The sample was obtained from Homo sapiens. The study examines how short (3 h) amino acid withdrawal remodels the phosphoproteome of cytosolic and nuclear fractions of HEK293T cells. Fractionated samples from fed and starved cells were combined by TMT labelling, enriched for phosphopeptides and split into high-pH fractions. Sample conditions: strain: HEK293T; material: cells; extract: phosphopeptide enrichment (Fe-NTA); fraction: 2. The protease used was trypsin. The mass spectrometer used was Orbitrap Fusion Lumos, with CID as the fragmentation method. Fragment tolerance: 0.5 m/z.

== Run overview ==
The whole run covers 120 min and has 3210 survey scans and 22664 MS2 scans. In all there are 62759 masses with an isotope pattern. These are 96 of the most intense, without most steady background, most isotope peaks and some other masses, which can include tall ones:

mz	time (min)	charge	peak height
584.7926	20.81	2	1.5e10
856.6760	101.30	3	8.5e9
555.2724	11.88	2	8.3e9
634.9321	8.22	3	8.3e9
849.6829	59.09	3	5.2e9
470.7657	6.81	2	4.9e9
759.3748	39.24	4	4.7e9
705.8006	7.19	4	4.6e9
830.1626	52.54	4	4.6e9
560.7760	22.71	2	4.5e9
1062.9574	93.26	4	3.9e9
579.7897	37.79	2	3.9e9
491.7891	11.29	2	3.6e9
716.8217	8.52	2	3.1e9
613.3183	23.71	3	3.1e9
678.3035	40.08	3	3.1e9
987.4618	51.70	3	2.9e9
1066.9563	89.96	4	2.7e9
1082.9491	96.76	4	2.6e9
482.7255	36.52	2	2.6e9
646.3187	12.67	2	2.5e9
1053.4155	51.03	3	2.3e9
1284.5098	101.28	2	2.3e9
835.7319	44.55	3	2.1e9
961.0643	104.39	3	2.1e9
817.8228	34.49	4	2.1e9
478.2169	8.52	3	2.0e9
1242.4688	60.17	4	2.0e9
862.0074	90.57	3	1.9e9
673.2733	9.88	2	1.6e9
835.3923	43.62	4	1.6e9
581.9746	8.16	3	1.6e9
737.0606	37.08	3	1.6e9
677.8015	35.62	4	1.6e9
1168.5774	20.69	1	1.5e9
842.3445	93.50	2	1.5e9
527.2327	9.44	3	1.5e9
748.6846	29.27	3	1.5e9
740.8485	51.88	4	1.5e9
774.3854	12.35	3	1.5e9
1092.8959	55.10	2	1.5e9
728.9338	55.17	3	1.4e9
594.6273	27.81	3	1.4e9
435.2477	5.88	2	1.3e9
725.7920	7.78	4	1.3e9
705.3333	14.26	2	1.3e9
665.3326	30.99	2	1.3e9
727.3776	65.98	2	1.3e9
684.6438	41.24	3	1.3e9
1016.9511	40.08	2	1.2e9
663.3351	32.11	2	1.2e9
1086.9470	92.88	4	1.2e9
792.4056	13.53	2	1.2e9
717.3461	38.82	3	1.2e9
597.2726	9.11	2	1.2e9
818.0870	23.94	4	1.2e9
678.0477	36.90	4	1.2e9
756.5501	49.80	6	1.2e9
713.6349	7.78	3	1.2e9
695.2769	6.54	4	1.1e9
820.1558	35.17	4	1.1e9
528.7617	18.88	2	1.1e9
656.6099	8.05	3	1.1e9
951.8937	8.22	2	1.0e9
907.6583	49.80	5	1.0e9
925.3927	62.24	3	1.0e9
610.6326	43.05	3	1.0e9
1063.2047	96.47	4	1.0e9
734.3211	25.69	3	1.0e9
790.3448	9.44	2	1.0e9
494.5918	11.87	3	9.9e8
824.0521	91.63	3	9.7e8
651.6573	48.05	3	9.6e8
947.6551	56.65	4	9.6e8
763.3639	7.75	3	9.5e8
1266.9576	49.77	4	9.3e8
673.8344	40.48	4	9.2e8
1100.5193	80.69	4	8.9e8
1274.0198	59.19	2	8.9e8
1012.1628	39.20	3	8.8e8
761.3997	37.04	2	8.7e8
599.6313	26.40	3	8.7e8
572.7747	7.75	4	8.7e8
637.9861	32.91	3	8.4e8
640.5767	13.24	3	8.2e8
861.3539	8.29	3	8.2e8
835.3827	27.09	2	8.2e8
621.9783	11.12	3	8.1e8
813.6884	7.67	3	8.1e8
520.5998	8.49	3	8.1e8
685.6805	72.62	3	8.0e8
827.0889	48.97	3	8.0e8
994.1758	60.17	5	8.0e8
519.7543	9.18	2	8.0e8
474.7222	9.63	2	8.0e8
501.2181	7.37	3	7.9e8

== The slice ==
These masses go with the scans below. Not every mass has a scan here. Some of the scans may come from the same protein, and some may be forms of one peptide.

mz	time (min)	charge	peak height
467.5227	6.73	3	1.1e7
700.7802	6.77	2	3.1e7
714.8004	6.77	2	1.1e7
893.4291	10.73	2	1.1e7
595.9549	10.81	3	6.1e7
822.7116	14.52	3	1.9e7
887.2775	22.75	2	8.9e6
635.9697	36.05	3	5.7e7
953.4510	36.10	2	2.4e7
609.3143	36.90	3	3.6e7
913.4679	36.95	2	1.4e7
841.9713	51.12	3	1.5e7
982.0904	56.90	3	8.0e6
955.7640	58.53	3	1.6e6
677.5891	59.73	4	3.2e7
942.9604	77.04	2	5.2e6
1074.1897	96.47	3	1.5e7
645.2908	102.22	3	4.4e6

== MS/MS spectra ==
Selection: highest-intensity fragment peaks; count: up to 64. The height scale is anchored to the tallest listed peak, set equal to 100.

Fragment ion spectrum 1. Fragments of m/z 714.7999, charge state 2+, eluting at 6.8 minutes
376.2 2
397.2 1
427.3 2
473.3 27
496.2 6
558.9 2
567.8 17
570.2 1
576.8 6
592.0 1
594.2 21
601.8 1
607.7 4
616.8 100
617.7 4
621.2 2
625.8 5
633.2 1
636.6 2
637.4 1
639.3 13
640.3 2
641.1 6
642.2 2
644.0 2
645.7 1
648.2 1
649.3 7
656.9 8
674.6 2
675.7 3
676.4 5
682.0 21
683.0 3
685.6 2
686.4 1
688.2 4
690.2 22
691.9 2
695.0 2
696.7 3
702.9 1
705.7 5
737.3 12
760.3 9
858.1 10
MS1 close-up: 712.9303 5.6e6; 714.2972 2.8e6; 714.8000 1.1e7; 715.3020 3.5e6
Peptide: [+229.1629]-S[+79.9663]QS[+79.9663]PS[+79.9663]PK[+229.1629] - 0.99
What each peak is:
376.2 2 y(1)
397.2 1 ?
427.3 2 b(2)-H3PO4
473.3 27 y(2)
496.2 6 ?
558.9 2 ?
567.8 17 ?
570.2 1 ?
576.8 6 ?
592.0 1 ?
594.2 21 b(3)-H3PO4
601.8 1 ?
607.7 4 ?
616.8 100 ?
617.7 4 ?
621.2 2 ?
625.8 5 ?
633.2 1 ?
636.6 2 ?
637.4 1 ?
639.3 13 y(4)-H3PO4
640.3 2 ?
641.1 6 ?
642.2 2 ?
644.0 2 ?
645.7 1 ?
648.2 1 ?
649.3 7 ?
656.9 8 ?
674.6 2 ?
675.7 3 ?
676.4 5 ?
682.0 21 ?
683.0 3 ?
685.6 2 ?
686.4 1 ?
688.2 4 ?
690.2 22 ?
691.9 2 ?
695.0 2 ?
696.7 3 ?
702.9 1 ?
705.7 5 p-H2O^2+
737.3 12 y(4)
760.3 9 ?
858.1 10 b(5)-H3PO4

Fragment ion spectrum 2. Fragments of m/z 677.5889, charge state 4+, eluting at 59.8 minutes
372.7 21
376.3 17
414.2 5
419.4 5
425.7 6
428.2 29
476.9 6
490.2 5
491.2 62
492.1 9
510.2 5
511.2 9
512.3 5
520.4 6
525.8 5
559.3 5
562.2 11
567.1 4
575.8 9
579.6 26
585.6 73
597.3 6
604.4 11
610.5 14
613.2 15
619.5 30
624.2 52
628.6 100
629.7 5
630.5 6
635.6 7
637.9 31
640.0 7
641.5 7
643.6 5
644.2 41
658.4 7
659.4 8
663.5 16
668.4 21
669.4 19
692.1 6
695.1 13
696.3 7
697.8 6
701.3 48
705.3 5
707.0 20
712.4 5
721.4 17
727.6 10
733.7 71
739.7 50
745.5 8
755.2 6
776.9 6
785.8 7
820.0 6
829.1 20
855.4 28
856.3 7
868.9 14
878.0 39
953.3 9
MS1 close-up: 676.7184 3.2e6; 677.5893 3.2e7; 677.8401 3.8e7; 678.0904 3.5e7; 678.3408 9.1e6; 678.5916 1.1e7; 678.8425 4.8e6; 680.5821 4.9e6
Peptide: [+229.1629]-VETVS[+79.9663]QPSES[+79.9663]PK[+229.1629]DTIDK[+229.1629] - 0.90
What each peak is:
372.7 21 ?
376.3 17 y(1)
414.2 5 ?
419.4 5 ?
425.7 6 ?
428.2 29 ?
476.9 6 ?
490.2 5 ?
491.2 62 y(2)
492.1 9 y(2) M+1
510.2 5 ?
511.2 9 ?
512.3 5 ?
520.4 6 b(8)-H3PO4^2+
525.8 5 ?
559.3 5 b(3)
562.2 11 ?
567.1 4 ?
575.8 9 ?
579.6 26 ?
585.6 73 y(11)^3+
597.3 6 ?
604.4 11 y(3)
610.5 14 ?
613.2 15 ?
619.5 30 ?
624.2 52 ?
628.6 100 y(12)^3+
629.7 5 ?
630.5 6 ?
635.6 7 ?
637.9 31 y(7)^2+
640.0 7 ?
641.5 7 ?
643.6 5 ?
644.2 41 ?
658.4 7 b(4)
659.4 8 ?
663.5 16 ?
668.4 21 b(10)-H3PO4^2+
669.4 19 ?
692.1 6 ?
695.1 13 ?
696.3 7 ?
697.8 6 ?
701.3 48 ?
705.3 5 y(4)
707.0 20 ?
712.4 5 ?
721.4 17 y(8)^2+
727.6 10 ?
733.7 71 ?
739.7 50 ?
745.5 8 ?
755.2 6 ?
776.9 6 ?
785.8 7 ?
820.0 6 ?
829.1 20 ?
855.4 28 b(6)-H3PO4
856.3 7 b(6)-H3PO4 M+1
868.9 14 ?
878.0 39 y(11)^2+
953.3 9 b(13)-H3PO4^2+ or b(6)

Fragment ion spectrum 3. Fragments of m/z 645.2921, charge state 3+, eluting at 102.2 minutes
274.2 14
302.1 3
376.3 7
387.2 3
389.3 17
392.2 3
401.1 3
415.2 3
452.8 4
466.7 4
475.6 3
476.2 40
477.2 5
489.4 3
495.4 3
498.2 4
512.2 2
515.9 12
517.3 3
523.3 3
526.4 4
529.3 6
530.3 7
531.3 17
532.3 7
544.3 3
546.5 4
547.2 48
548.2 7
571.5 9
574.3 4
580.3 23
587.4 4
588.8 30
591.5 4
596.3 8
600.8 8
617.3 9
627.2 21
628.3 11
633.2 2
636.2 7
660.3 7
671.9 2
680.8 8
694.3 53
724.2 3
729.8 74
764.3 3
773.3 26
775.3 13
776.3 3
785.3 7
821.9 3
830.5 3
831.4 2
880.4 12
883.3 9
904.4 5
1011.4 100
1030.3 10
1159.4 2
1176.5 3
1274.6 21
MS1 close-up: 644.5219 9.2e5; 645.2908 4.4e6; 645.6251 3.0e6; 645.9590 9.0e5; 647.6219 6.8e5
Peptide: [+229.1629]-ELDS[+79.9663]EFEDLASDVR - 0.99
What each peak is:
274.2 14 y(2)
302.1 3 ?
376.3 7 ?
387.2 3 ?
389.3 17 y(3)
392.2 3 ?
401.1 3 ?
415.2 3 ?
452.8 4 y(8)^2+
466.7 4 ?
475.6 3 ?
476.2 40 y(4)
477.2 5 y(4) M+1
489.4 3 ?
495.4 3 ?
498.2 4 ?
512.2 2 ?
515.9 12 b(6)^2+
517.3 3 ?
523.3 3 ?
526.4 4 y(9)^2+
529.3 6 y(5)-H2O
530.3 7 y(5)-NH3
531.3 17 b(7)-H3PO4^2+
532.3 7 ?
544.3 3 ?
546.5 4 ?
547.2 48 y(5)
548.2 7 y(5) M+1
571.5 9 b(7)-H2O^2+
574.3 4 ?
580.3 23 b(7)^2+
587.4 4 b(3)
588.8 30 b(8)-H3PO4^2+
591.5 4 ?
596.3 8 ?
600.8 8 ?
617.3 9 ?
627.2 21 ?
628.3 11 ?
633.2 2 ?
636.2 7 ?
660.3 7 y(6)
671.9 2 ?
680.8 8 b(10)-H3PO4^2+
694.3 53 b(9)^2+
724.2 3 b(11)-H3PO4^2+
729.8 74 b(10)^2+
764.3 3 ?
773.3 26 b(11)^2+
775.3 13 y(7)
776.3 3 y(7) M+1
785.3 7 b(5)-H3PO4
821.9 3 ?
830.5 3 ?
831.4 2 ?
880.4 12 b(13)^2+
883.3 9 b(5)
904.4 5 y(8)
1011.4 100 ?
1030.3 10 b(6)
1159.4 2 b(7)
1176.5 3 b(8)-H3PO4
1274.6 21 b(8)

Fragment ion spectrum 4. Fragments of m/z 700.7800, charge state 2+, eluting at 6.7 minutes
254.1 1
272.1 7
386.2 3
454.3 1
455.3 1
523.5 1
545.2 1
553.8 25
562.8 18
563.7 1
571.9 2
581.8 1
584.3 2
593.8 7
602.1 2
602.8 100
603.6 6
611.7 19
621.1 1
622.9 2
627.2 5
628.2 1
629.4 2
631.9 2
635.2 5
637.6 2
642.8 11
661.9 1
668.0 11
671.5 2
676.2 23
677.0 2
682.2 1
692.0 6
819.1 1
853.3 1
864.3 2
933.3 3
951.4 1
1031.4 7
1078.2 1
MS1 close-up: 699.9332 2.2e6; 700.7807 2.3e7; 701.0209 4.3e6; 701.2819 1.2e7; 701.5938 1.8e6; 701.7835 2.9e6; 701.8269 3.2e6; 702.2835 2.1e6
Peptide: [+229.1629]-RS[+79.9663]ES[+79.9663]LS[+79.9663]PR - 0.90
What each peak is:
254.1 1 ?
272.1 7 y(2)
386.2 3 b(1)
454.3 1 y(4)-H3PO4
455.3 1 b(2)-H3PO4
523.5 1 ?
545.2 1 ?
553.8 25 ?
562.8 18 ?
563.7 1 ?
571.9 2 ?
581.8 1 ?
584.3 2 b(3)-H3PO4
593.8 7 ?
602.1 2 ?
602.8 100 ?
603.6 6 ?
611.7 19 ?
621.1 1 ?
622.9 2 ?
627.2 5 ?
628.2 1 ?
629.4 2 ?
631.9 2 ?
635.2 5 ?
637.6 2 ?
642.8 11 ?
661.9 1 ?
668.0 11 ?
671.5 2 ?
676.2 23 ?
677.0 2 ?
682.2 1 ?
692.0 6 p-H2O^2+
819.1 1 ?
853.3 1 ?
864.3 2 ?
933.3 3 ?
951.4 1 ?
1031.4 7 b(6)-H3PO4
1078.2 1 ?

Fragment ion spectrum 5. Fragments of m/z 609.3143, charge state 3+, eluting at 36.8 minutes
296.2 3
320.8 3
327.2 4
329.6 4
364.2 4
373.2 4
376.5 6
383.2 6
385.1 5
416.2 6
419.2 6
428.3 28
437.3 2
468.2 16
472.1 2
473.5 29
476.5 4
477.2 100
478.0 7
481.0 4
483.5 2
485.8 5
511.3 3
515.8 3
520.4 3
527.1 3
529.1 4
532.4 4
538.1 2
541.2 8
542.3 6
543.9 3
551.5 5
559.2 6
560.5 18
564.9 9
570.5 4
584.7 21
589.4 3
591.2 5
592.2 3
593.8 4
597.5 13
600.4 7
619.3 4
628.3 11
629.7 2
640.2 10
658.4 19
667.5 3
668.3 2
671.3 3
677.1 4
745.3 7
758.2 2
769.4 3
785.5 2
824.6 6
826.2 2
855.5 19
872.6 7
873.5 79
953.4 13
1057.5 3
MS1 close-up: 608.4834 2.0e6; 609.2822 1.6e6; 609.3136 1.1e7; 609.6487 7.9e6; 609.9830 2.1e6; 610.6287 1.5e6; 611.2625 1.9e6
Peptide: [+229.1629]-VETVSQPSES[+79.9663]PK[+229.1629] - 0.99
What each peak is:
296.2 3 ?
320.8 3 ?
327.2 4 ?
329.6 4 ?
364.2 4 ?
373.2 4 ?
376.5 6 ?
383.2 6 ?
385.1 5 ?
416.2 6 ?
419.2 6 ?
428.3 28 y(6)-H3PO4^2+ or b(6)-H2O^2+
437.3 2 ?
468.2 16 y(6)-H2O^2+
472.1 2 ?
473.5 29 y(2)
476.5 4 ?
477.2 100 y(6)^2+
478.0 7 ?
481.0 4 ?
483.5 2 ?
485.8 5 ?
511.3 3 ?
515.8 3 ?
520.4 3 ?
527.1 3 ?
529.1 4 ?
532.4 4 ?
538.1 2 ?
541.2 8 y(7)^2+ or b(3)-H2O
542.3 6 ?
543.9 3 ?
551.5 5 ?
559.2 6 b(3)
560.5 18 ?
564.9 9 ?
570.5 4 ?
584.7 21 y(8)^2+ or b(9)-H2O^2+
589.4 3 ?
591.2 5 ?
592.2 3 ?
593.8 4 ?
597.5 13 ?
600.4 7 ?
619.3 4 ?
628.3 11 b(10)-H3PO4^2+
629.7 2 ?
640.2 10 y(3)
658.4 19 b(4)
667.5 3 ?
668.3 2 ?
671.3 3 y(4)-H3PO4
677.1 4 ?
745.3 7 b(5)
758.2 2 ?
769.4 3 y(4)
785.5 2 ?
824.6 6 ?
826.2 2 ?
855.5 19 y(6)-H3PO4 or b(6)-H2O
872.6 7 ?
873.5 79 b(6)
953.4 13 y(6)
1057.5 3 b(8)

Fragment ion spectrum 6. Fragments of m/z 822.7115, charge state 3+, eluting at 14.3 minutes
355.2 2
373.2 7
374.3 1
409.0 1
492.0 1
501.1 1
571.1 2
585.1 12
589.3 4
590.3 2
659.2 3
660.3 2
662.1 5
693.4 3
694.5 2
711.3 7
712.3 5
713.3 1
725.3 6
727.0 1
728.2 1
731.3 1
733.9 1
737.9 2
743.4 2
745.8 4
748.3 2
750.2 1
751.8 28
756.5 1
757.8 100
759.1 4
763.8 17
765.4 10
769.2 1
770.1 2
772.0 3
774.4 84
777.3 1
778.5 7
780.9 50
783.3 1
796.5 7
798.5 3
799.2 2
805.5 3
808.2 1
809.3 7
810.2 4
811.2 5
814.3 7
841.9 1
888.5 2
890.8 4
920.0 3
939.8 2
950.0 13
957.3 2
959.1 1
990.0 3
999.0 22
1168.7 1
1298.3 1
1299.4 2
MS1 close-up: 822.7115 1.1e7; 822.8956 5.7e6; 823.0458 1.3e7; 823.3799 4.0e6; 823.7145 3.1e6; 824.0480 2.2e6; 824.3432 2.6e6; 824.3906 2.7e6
Peptide: [+229.1629]-TEEARPSPAPGPGT[+79.9663]PTGT[+79.9663]PTR - 0.85; [+229.1629]-TEEARPSPAPGPGT[+79.9663]PT[+79.9663]GTPTR - 0.10
What each peak is (first sequence):
355.2 2 ?
373.2 7 y(3)
374.3 1 y(3) M+1
409.0 1 ?
492.0 1 ?
501.1 1 ?
571.1 2 ?
585.1 12 b(9)^2+
589.3 4 b(3)
590.3 2 b(3) M+1
659.2 3 ?
660.3 2 ?
662.1 5 b(11)^2+
693.4 3 ?
694.5 2 ?
711.3 7 y(7)-H3PO4
712.3 5 ?
713.3 1 ?
725.3 6 ?
727.0 1 ?
728.2 1 ?
731.3 1 ?
733.9 1 ?
737.9 2 ?
743.4 2 ?
745.8 4 ?
748.3 2 ?
750.2 1 ?
751.8 28 ?
756.5 1 ?
757.8 100 ?
759.1 4 ?
763.8 17 ?
765.4 10 ?
769.2 1 ?
770.1 2 ?
772.0 3 ?
774.4 84 ?
777.3 1 ?
778.5 7 ?
780.9 50 b(14)-H3PO4^2+
783.3 1 ?
796.5 7 ?
798.5 3 ?
799.2 2 ?
805.5 3 ?
808.2 1 ?
809.3 7 y(7)
810.2 4 y(7) M+1
811.2 5 ?
814.3 7 ?
841.9 1 ?
888.5 2 ?
890.8 4 ?
920.0 3 ?
939.8 2 ?
950.0 13 ?
957.3 2 ?
959.1 1 ?
990.0 3 ?
999.0 22 ?
1168.7 1 ?
1298.3 1 ?
1299.4 2 ?

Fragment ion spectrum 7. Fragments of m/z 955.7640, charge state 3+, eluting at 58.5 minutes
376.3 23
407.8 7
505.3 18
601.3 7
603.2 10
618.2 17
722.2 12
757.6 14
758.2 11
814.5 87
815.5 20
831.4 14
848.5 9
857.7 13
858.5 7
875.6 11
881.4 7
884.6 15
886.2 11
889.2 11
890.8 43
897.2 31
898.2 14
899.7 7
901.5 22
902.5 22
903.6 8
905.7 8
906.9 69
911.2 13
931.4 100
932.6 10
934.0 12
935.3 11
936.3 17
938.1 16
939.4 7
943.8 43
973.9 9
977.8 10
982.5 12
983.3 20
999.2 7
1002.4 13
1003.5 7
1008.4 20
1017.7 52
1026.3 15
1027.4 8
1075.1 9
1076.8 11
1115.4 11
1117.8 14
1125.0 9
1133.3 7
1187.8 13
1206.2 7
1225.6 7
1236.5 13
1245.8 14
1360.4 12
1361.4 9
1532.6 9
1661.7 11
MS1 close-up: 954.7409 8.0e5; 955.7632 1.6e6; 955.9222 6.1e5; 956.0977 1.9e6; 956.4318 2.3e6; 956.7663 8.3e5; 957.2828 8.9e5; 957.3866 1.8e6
Peptide: [+229.1629]-SSSN[+0.9840]DSVDEET[+79.9663]AESDTSPVLEK[+229.1629] - 0.90
What each peak is:
376.3 23 y(1)
407.8 7 y(5)^2+
505.3 18 y(2)
601.3 7 y(3)-NH3
603.2 10 ?
618.2 17 y(3)
722.2 12 b(11)-H2O^2+
757.6 14 ?
758.2 11 ?
814.5 87 y(5)
815.5 20 y(5) M+1
831.4 14 b(13)^2+
848.5 9 ?
857.7 13 y(13)^2+
858.5 7 ?
875.6 11 ?
881.4 7 ?
884.6 15 y(6)-NH3
886.2 11 ?
889.2 11 ?
890.8 43 ?
897.2 31 ?
898.2 14 ?
899.7 7 ?
901.5 22 y(6)
902.5 22 ?
903.6 8 ?
905.7 8 ?
906.9 69 ?
911.2 13 ?
931.4 100 y(15)-H3PO4^2+
932.6 10 ?
934.0 12 b(16)-H3PO4^2+
935.3 11 ?
936.3 17 ?
938.1 16 ?
939.4 7 ?
943.8 43 ?
973.9 9 b(16)-H2O^2+
977.8 10 b(17)-H3PO4^2+
982.5 12 ?
983.3 20 b(16)^2+
999.2 7 ?
1002.4 13 ?
1003.5 7 ?
1008.4 20 ?
1017.7 52 b(17)-H2O^2+
1026.3 15 b(17)^2+
1027.4 8 ?
1075.1 9 b(18)^2+
1076.8 11 ?
1115.4 11 ?
1117.8 14 ?
1125.0 9 ?
1133.3 7 ?
1187.8 13 ?
1206.2 7 ?
1225.6 7 ?
1236.5 13 b(21)-H2O^2+
1245.8 14 b(21)^2+
1360.4 12 ?
1361.4 9 ?
1532.6 9 b(12)
1661.7 11 b(13)

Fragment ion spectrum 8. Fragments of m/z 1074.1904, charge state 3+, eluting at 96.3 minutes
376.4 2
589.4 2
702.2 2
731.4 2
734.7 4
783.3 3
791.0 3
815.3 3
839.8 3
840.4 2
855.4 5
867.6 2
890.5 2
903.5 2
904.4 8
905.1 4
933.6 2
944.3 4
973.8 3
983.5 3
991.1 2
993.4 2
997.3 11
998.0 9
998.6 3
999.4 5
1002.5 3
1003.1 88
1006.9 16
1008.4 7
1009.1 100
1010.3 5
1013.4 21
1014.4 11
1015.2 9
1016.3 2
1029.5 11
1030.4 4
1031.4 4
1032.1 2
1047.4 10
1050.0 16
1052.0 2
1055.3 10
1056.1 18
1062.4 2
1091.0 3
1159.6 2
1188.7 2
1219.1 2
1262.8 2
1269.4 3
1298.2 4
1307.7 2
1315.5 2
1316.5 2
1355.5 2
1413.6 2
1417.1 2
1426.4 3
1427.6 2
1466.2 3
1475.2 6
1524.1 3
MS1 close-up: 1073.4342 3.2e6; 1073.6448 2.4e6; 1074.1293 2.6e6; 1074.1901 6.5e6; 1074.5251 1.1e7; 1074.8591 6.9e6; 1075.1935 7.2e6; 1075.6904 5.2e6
Peptide: [+229.1629]-TEELIES[+79.9663]PK[+229.1629]LESS[+79.9663]EGEIIQTVDR - 0.60; [+229.1629]-TEELIES[+79.9663]PK[+229.1629]LES[+79.9663]SEGEIIQTVDR - 0.40
What each peak is (first sequence):
376.4 2 ?
589.4 2 b(3)
702.2 2 ?
731.4 2 y(6)
734.7 4 b(9)-H3PO4^2+
783.3 3 ?
791.0 3 b(10)-H3PO4^2+
815.3 3 b(5)
839.8 3 ?
840.4 2 ?
855.4 5 b(11)-H3PO4^2+
867.6 2 ?
890.5 2 ?
903.5 2 ?
904.4 8 b(11)^2+
905.1 4 ?
933.6 2 ?
944.3 4 ?
973.8 3 ?
983.5 3 ?
991.1 2 ?
993.4 2 ?
997.3 11 ?
998.0 9 y(15)-H2O^2+
998.6 3 ?
999.4 5 ?
1002.5 3 ?
1003.1 88 ?
1006.9 16 y(15)^2+ or y(16)-H3PO4^2+
1008.4 7 ?
1009.1 100 ?
1010.3 5 ?
1013.4 21 b(7)-H3PO4 or y(9)-NH3
1014.4 11 ?
1015.2 9 ?
1016.3 2 ?
1029.5 11 ?
1030.4 4 ?
1031.4 4 ?
1032.1 2 ?
1047.4 10 b(14)-H3PO4^2+ or y(16)-NH3^2+
1050.0 16 ?
1052.0 2 ?
1055.3 10 y(16)^2+
1056.1 18 ?
1062.4 2 ?
1091.0 3 ?
1159.6 2 y(10)
1188.7 2 ?
1219.1 2 ?
1262.8 2 ?
1269.4 3 ?
1298.2 4 ?
1307.7 2 ?
1315.5 2 ?
1316.5 2 ?
1355.5 2 ?
1413.6 2 y(12)
1417.1 2 ?
1426.4 3 ?
1427.6 2 ?
1466.2 3 b(21)^2+
1475.2 6 ?
1524.1 3 ?

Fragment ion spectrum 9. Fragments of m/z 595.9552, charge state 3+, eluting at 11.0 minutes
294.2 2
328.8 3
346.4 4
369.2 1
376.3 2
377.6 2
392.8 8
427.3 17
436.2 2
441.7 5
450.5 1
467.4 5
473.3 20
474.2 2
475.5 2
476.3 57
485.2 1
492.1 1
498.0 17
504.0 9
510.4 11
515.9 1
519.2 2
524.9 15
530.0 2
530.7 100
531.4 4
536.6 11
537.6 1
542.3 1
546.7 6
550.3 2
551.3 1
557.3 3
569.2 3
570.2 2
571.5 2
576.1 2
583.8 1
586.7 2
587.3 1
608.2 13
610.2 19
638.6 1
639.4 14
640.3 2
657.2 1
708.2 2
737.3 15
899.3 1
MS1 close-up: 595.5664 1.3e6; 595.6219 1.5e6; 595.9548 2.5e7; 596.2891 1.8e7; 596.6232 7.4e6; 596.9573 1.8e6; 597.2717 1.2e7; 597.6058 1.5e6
Peptide: [+229.1629]-K[+229.1629]S[+79.9663]QS[+79.9663]PS[+79.9663]PK[+229.1629] - 0.99
What each peak is:
294.2 2 ?
328.8 3 b(2)-H3PO4^2+
346.4 4 ?
369.2 1 ?
376.3 2 ?
377.6 2 b(2)^2+
392.8 8 b(3)-H3PO4^2+
427.3 17 ?
436.2 2 ?
441.7 5 b(3)^2+
450.5 1 ?
467.4 5 ?
473.3 20 y(2)
474.2 2 y(2) M+1
475.5 2 ?
476.3 57 b(4)-H3PO4^2+
485.2 1 ?
492.1 1 ?
498.0 17 ?
504.0 9 ?
510.4 11 ?
515.9 1 ?
519.2 2 ?
524.9 15 b(5)-H3PO4^2+
530.0 2 ?
530.7 100 ?
531.4 4 ?
536.6 11 ?
537.6 1 ?
542.3 1 ?
546.7 6 ?
550.3 2 ?
551.3 1 ?
557.3 3 ?
569.2 3 ?
570.2 2 ?
571.5 2 ?
576.1 2 ?
583.8 1 ?
586.7 2 ?
587.3 1 ?
608.2 13 b(6)-H3PO4^2+
610.2 19 ?
638.6 1 ?
639.4 14 y(4)-H3PO4
640.3 2 ?
657.2 1 ?
708.2 2 ?
737.3 15 y(4)
899.3 1 ?

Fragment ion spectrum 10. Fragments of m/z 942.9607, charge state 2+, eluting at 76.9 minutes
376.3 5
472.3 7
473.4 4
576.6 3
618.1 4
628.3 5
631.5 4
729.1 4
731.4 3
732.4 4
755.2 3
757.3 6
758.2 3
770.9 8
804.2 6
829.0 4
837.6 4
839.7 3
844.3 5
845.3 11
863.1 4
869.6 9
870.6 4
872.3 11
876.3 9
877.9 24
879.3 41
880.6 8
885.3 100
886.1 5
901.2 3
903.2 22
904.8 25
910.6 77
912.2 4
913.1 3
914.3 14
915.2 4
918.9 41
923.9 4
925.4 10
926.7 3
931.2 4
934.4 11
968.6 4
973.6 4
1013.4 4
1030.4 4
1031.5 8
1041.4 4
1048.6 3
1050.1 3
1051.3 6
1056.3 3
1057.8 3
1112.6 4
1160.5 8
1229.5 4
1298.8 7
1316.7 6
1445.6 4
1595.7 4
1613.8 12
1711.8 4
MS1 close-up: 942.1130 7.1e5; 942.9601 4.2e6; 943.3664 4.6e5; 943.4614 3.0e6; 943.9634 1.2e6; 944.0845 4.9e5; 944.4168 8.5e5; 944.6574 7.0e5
Peptide: [+229.1629]-LES[+79.9663]SEGEIIQTVDR - 0.50; [+229.1629]-LESS[+79.9663]EGEIIQTVDR - 0.40
What each peak is (first sequence):
376.3 5 ?
472.3 7 ?
473.4 4 ?
576.6 3 ?
618.1 4 ?
628.3 5 b(4)-H3PO4
631.5 4 ?
729.1 4 ?
731.4 3 y(6)
732.4 4 ?
755.2 3 ?
757.3 6 b(5)-H3PO4
758.2 3 b(5)-H3PO4 M+1
770.9 8 ?
804.2 6 ?
829.0 4 ?
837.6 4 ?
839.7 3 ?
844.3 5 ?
845.3 11 ?
863.1 4 ?
869.6 9 ?
870.6 4 ?
872.3 11 ?
876.3 9 ?
877.9 24 ?
879.3 41 ?
880.6 8 ?
885.3 100 ?
886.1 5 ?
901.2 3 ?
903.2 22 ?
904.8 25 ?
910.6 77 ?
912.2 4 ?
913.1 3 ?
914.3 14 ?
915.2 4 ?
918.9 41 ?
923.9 4 ?
925.4 10 ?
926.7 3 ?
931.2 4 ?
934.4 11 ?
968.6 4 ?
973.6 4 y(8)
1013.4 4 ?
1030.4 4 y(9)
1031.5 8 ?
1041.4 4 b(7)
1048.6 3 ?
1050.1 3 ?
1051.3 6 ?
1056.3 3 ?
1057.8 3 ?
1112.6 4 ?
1160.5 8 ?
1229.5 4 y(11)-NH3
1298.8 7 ?
1316.7 6 ?
1445.6 4 ?
1595.7 4 b(12)
1613.8 12 ?
1711.8 4 ?

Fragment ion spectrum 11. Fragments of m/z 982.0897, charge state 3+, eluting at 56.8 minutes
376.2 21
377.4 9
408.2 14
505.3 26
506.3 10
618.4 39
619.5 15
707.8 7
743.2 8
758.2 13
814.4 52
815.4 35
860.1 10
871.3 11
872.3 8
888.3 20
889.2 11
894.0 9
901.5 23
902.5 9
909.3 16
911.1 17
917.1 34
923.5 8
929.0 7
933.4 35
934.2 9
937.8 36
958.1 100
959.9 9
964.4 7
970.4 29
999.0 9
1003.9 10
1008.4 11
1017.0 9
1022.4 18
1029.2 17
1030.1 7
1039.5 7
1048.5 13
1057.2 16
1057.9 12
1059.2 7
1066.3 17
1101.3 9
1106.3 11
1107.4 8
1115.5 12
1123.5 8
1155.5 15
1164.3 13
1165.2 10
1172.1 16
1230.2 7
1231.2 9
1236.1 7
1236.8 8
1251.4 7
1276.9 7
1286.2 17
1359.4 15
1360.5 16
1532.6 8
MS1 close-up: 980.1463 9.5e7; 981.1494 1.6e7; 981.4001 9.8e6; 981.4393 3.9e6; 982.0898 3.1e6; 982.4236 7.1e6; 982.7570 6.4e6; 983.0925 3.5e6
Peptide: [+229.1629]-SSSNDS[+79.9663]VDEETAES[+79.9663]DTSPVLEK[+229.1629] - 0.25; [+229.1629]-SS[+79.9663]SNDSVDEETAES[+79.9663]DTSPVLEK[+229.1629] - 0.20; [+229.1629]-SSS[+79.9663]NDSVDEETAES[+79.9663]DTSPVLEK[+229.1629] - 0.20; [+229.1629]-S[+79.9663]SSNDSVDEETAES[+79.9663]DTSPVLEK[+229.1629] - 0.05
What each peak is (first sequence):
376.2 21 y(1)
377.4 9 ?
408.2 14 ?
505.3 26 y(2)
506.3 10 y(2) M+1
618.4 39 y(3)
619.5 15 y(3) M+1
707.8 7 y(10)^2+
743.2 8 ?
758.2 13 ?
814.4 52 y(5)
815.4 35 y(5) M+1
860.1 10 ?
871.3 11 ?
872.3 8 ?
888.3 20 ?
889.2 11 ?
894.0 9 ?
901.5 23 y(6)
902.5 9 y(6) M+1
909.3 16 ?
911.1 17 ?
917.1 34 ?
923.5 8 ?
929.0 7 ?
933.4 35 ?
934.2 9 ?
937.8 36 ?
958.1 100 ?
959.9 9 ?
964.4 7 ?
970.4 29 ?
999.0 9 ?
1003.9 10 ?
1008.4 11 ?
1017.0 9 b(17)-H3PO4^2+
1022.4 18 b(16)^2+
1029.2 17 ?
1030.1 7 ?
1039.5 7 ?
1048.5 13 ?
1057.2 16 ?
1057.9 12 ?
1059.2 7 ?
1066.3 17 b(17)^2+
1101.3 9 b(8)
1106.3 11 ?
1107.4 8 ?
1115.5 12 ?
1123.5 8 ?
1155.5 15 ?
1164.3 13 b(19)^2+
1165.2 10 ?
1172.1 16 ?
1230.2 7 ?
1231.2 9 ?
1236.1 7 b(21)-H3PO4^2+
1236.8 8 ?
1251.4 7 ?
1276.9 7 ?
1286.2 17 ?
1359.4 15 b(10)
1360.5 16 b(10) M+1
1532.6 8 ?

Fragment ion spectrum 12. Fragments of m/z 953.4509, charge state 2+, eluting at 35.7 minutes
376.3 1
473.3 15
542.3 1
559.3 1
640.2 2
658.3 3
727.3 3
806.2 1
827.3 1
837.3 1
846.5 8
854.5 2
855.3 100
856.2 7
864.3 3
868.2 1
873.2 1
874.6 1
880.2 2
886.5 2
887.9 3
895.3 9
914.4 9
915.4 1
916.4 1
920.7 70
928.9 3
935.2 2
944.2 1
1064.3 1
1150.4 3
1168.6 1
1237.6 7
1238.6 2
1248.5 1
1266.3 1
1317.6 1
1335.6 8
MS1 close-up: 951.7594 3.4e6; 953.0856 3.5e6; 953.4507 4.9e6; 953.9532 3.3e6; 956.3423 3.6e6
Peptide: [+229.1629]-VETVSQPS[+79.9663]ES[+79.9663]PK[+229.1629] - 0.85; [+229.1629]-VETVS[+79.9663]QPSES[+79.9663]PK[+229.1629] - 0.10
What each peak is (first sequence):
376.3 1 ?
473.3 15 y(2)
542.3 1 y(3)-H3PO4
559.3 1 ?
640.2 2 ?
658.3 3 b(4)
727.3 3 b(5)-H2O
806.2 1 ?
827.3 1 ?
837.3 1 ?
846.5 8 ?
854.5 2 ?
855.3 100 b(6)-H2O
856.2 7 ?
864.3 3 ?
868.2 1 ?
873.2 1 ?
874.6 1 ?
880.2 2 ?
886.5 2 ?
887.9 3 ?
895.3 9 ?
914.4 9 ?
915.4 1 ?
916.4 1 ?
920.7 70 ?
928.9 3 ?
935.2 2 ?
944.2 1 ?
1064.3 1 ?
1150.4 3 y(8)-H3PO4
1168.6 1 b(9)-H3PO4
1237.6 7 ?
1238.6 2 ?
1248.5 1 ?
1266.3 1 ?
1317.6 1 ?
1335.6 8 b(10)-H3PO4

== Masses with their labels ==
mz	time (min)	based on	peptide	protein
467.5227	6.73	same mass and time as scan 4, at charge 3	[+229.1629]-RS[+79.9663]ES[+79.9663]LS[+79.9663]PR	SCAF11
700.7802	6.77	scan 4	[+229.1629]-RS[+79.9663]ES[+79.9663]LS[+79.9663]PR	SCAF11
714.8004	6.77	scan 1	[+229.1629]-S[+79.9663]QS[+79.9663]PS[+79.9663]PK[+229.1629]	SCAF11
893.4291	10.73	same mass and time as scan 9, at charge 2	[+229.1629]-K[+229.1629]S[+79.9663]QS[+79.9663]PS[+79.9663]PK[+229.1629]	SCAF11
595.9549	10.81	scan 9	[+229.1629]-K[+229.1629]S[+79.9663]QS[+79.9663]PS[+79.9663]PK[+229.1629]	SCAF11
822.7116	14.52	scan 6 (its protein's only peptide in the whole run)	[+229.1629]-TEEARPSPAPGPGT[+79.9663]PTGT[+79.9663]PTR (site uncertain)	TBC1D10B (rests on one peptide)
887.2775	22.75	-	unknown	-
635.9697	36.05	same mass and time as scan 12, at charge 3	[+229.1629]-VETVSQPS[+79.9663]ES[+79.9663]PK[+229.1629] (site uncertain)	SCAF11
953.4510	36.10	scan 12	[+229.1629]-VETVSQPS[+79.9663]ES[+79.9663]PK[+229.1629] (site uncertain)	SCAF11
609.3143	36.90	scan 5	[+229.1629]-VETVSQPSES[+79.9663]PK[+229.1629]	SCAF11
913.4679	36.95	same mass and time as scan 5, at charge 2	[+229.1629]-VETVSQPSES[+79.9663]PK[+229.1629]	SCAF11
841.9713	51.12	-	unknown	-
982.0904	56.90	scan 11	[+229.1629]-SSSNDS[+79.9663]VDEETAES[+79.9663]DTSPVLEK[+229.1629] (only a guess)	SCAF11, if the peptide is right
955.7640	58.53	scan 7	[+229.1629]-SSSN[+0.9840]DSVDEET[+79.9663]AESDTSPVLEK[+229.1629]	SCAF11
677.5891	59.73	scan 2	[+229.1629]-VETVS[+79.9663]QPSES[+79.9663]PK[+229.1629]DTIDK[+229.1629]	SCAF11
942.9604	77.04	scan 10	[+229.1629]-LES[+79.9663]SEGEIIQTVDR (site uncertain)	SCAF11
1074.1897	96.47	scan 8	[+229.1629]-TEELIES[+79.9663]PK[+229.1629]LESS[+79.9663]EGEIIQTVDR (site uncertain)	SCAF11
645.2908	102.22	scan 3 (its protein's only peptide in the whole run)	[+229.1629]-ELDS[+79.9663]EFEDLASDVR	PDZD8 (rests on one peptide)

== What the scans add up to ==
- Scans 1, 2, 4, 5, 7, 8, 9, 10 and 12: 8 peptides of Protein SCAF11 (SCAF11, Q99590). These scans cover residues 400-421, 602-624, 767-783, 829-836 and 877-884 of its 1463 residues. Scan 11 may belong here too.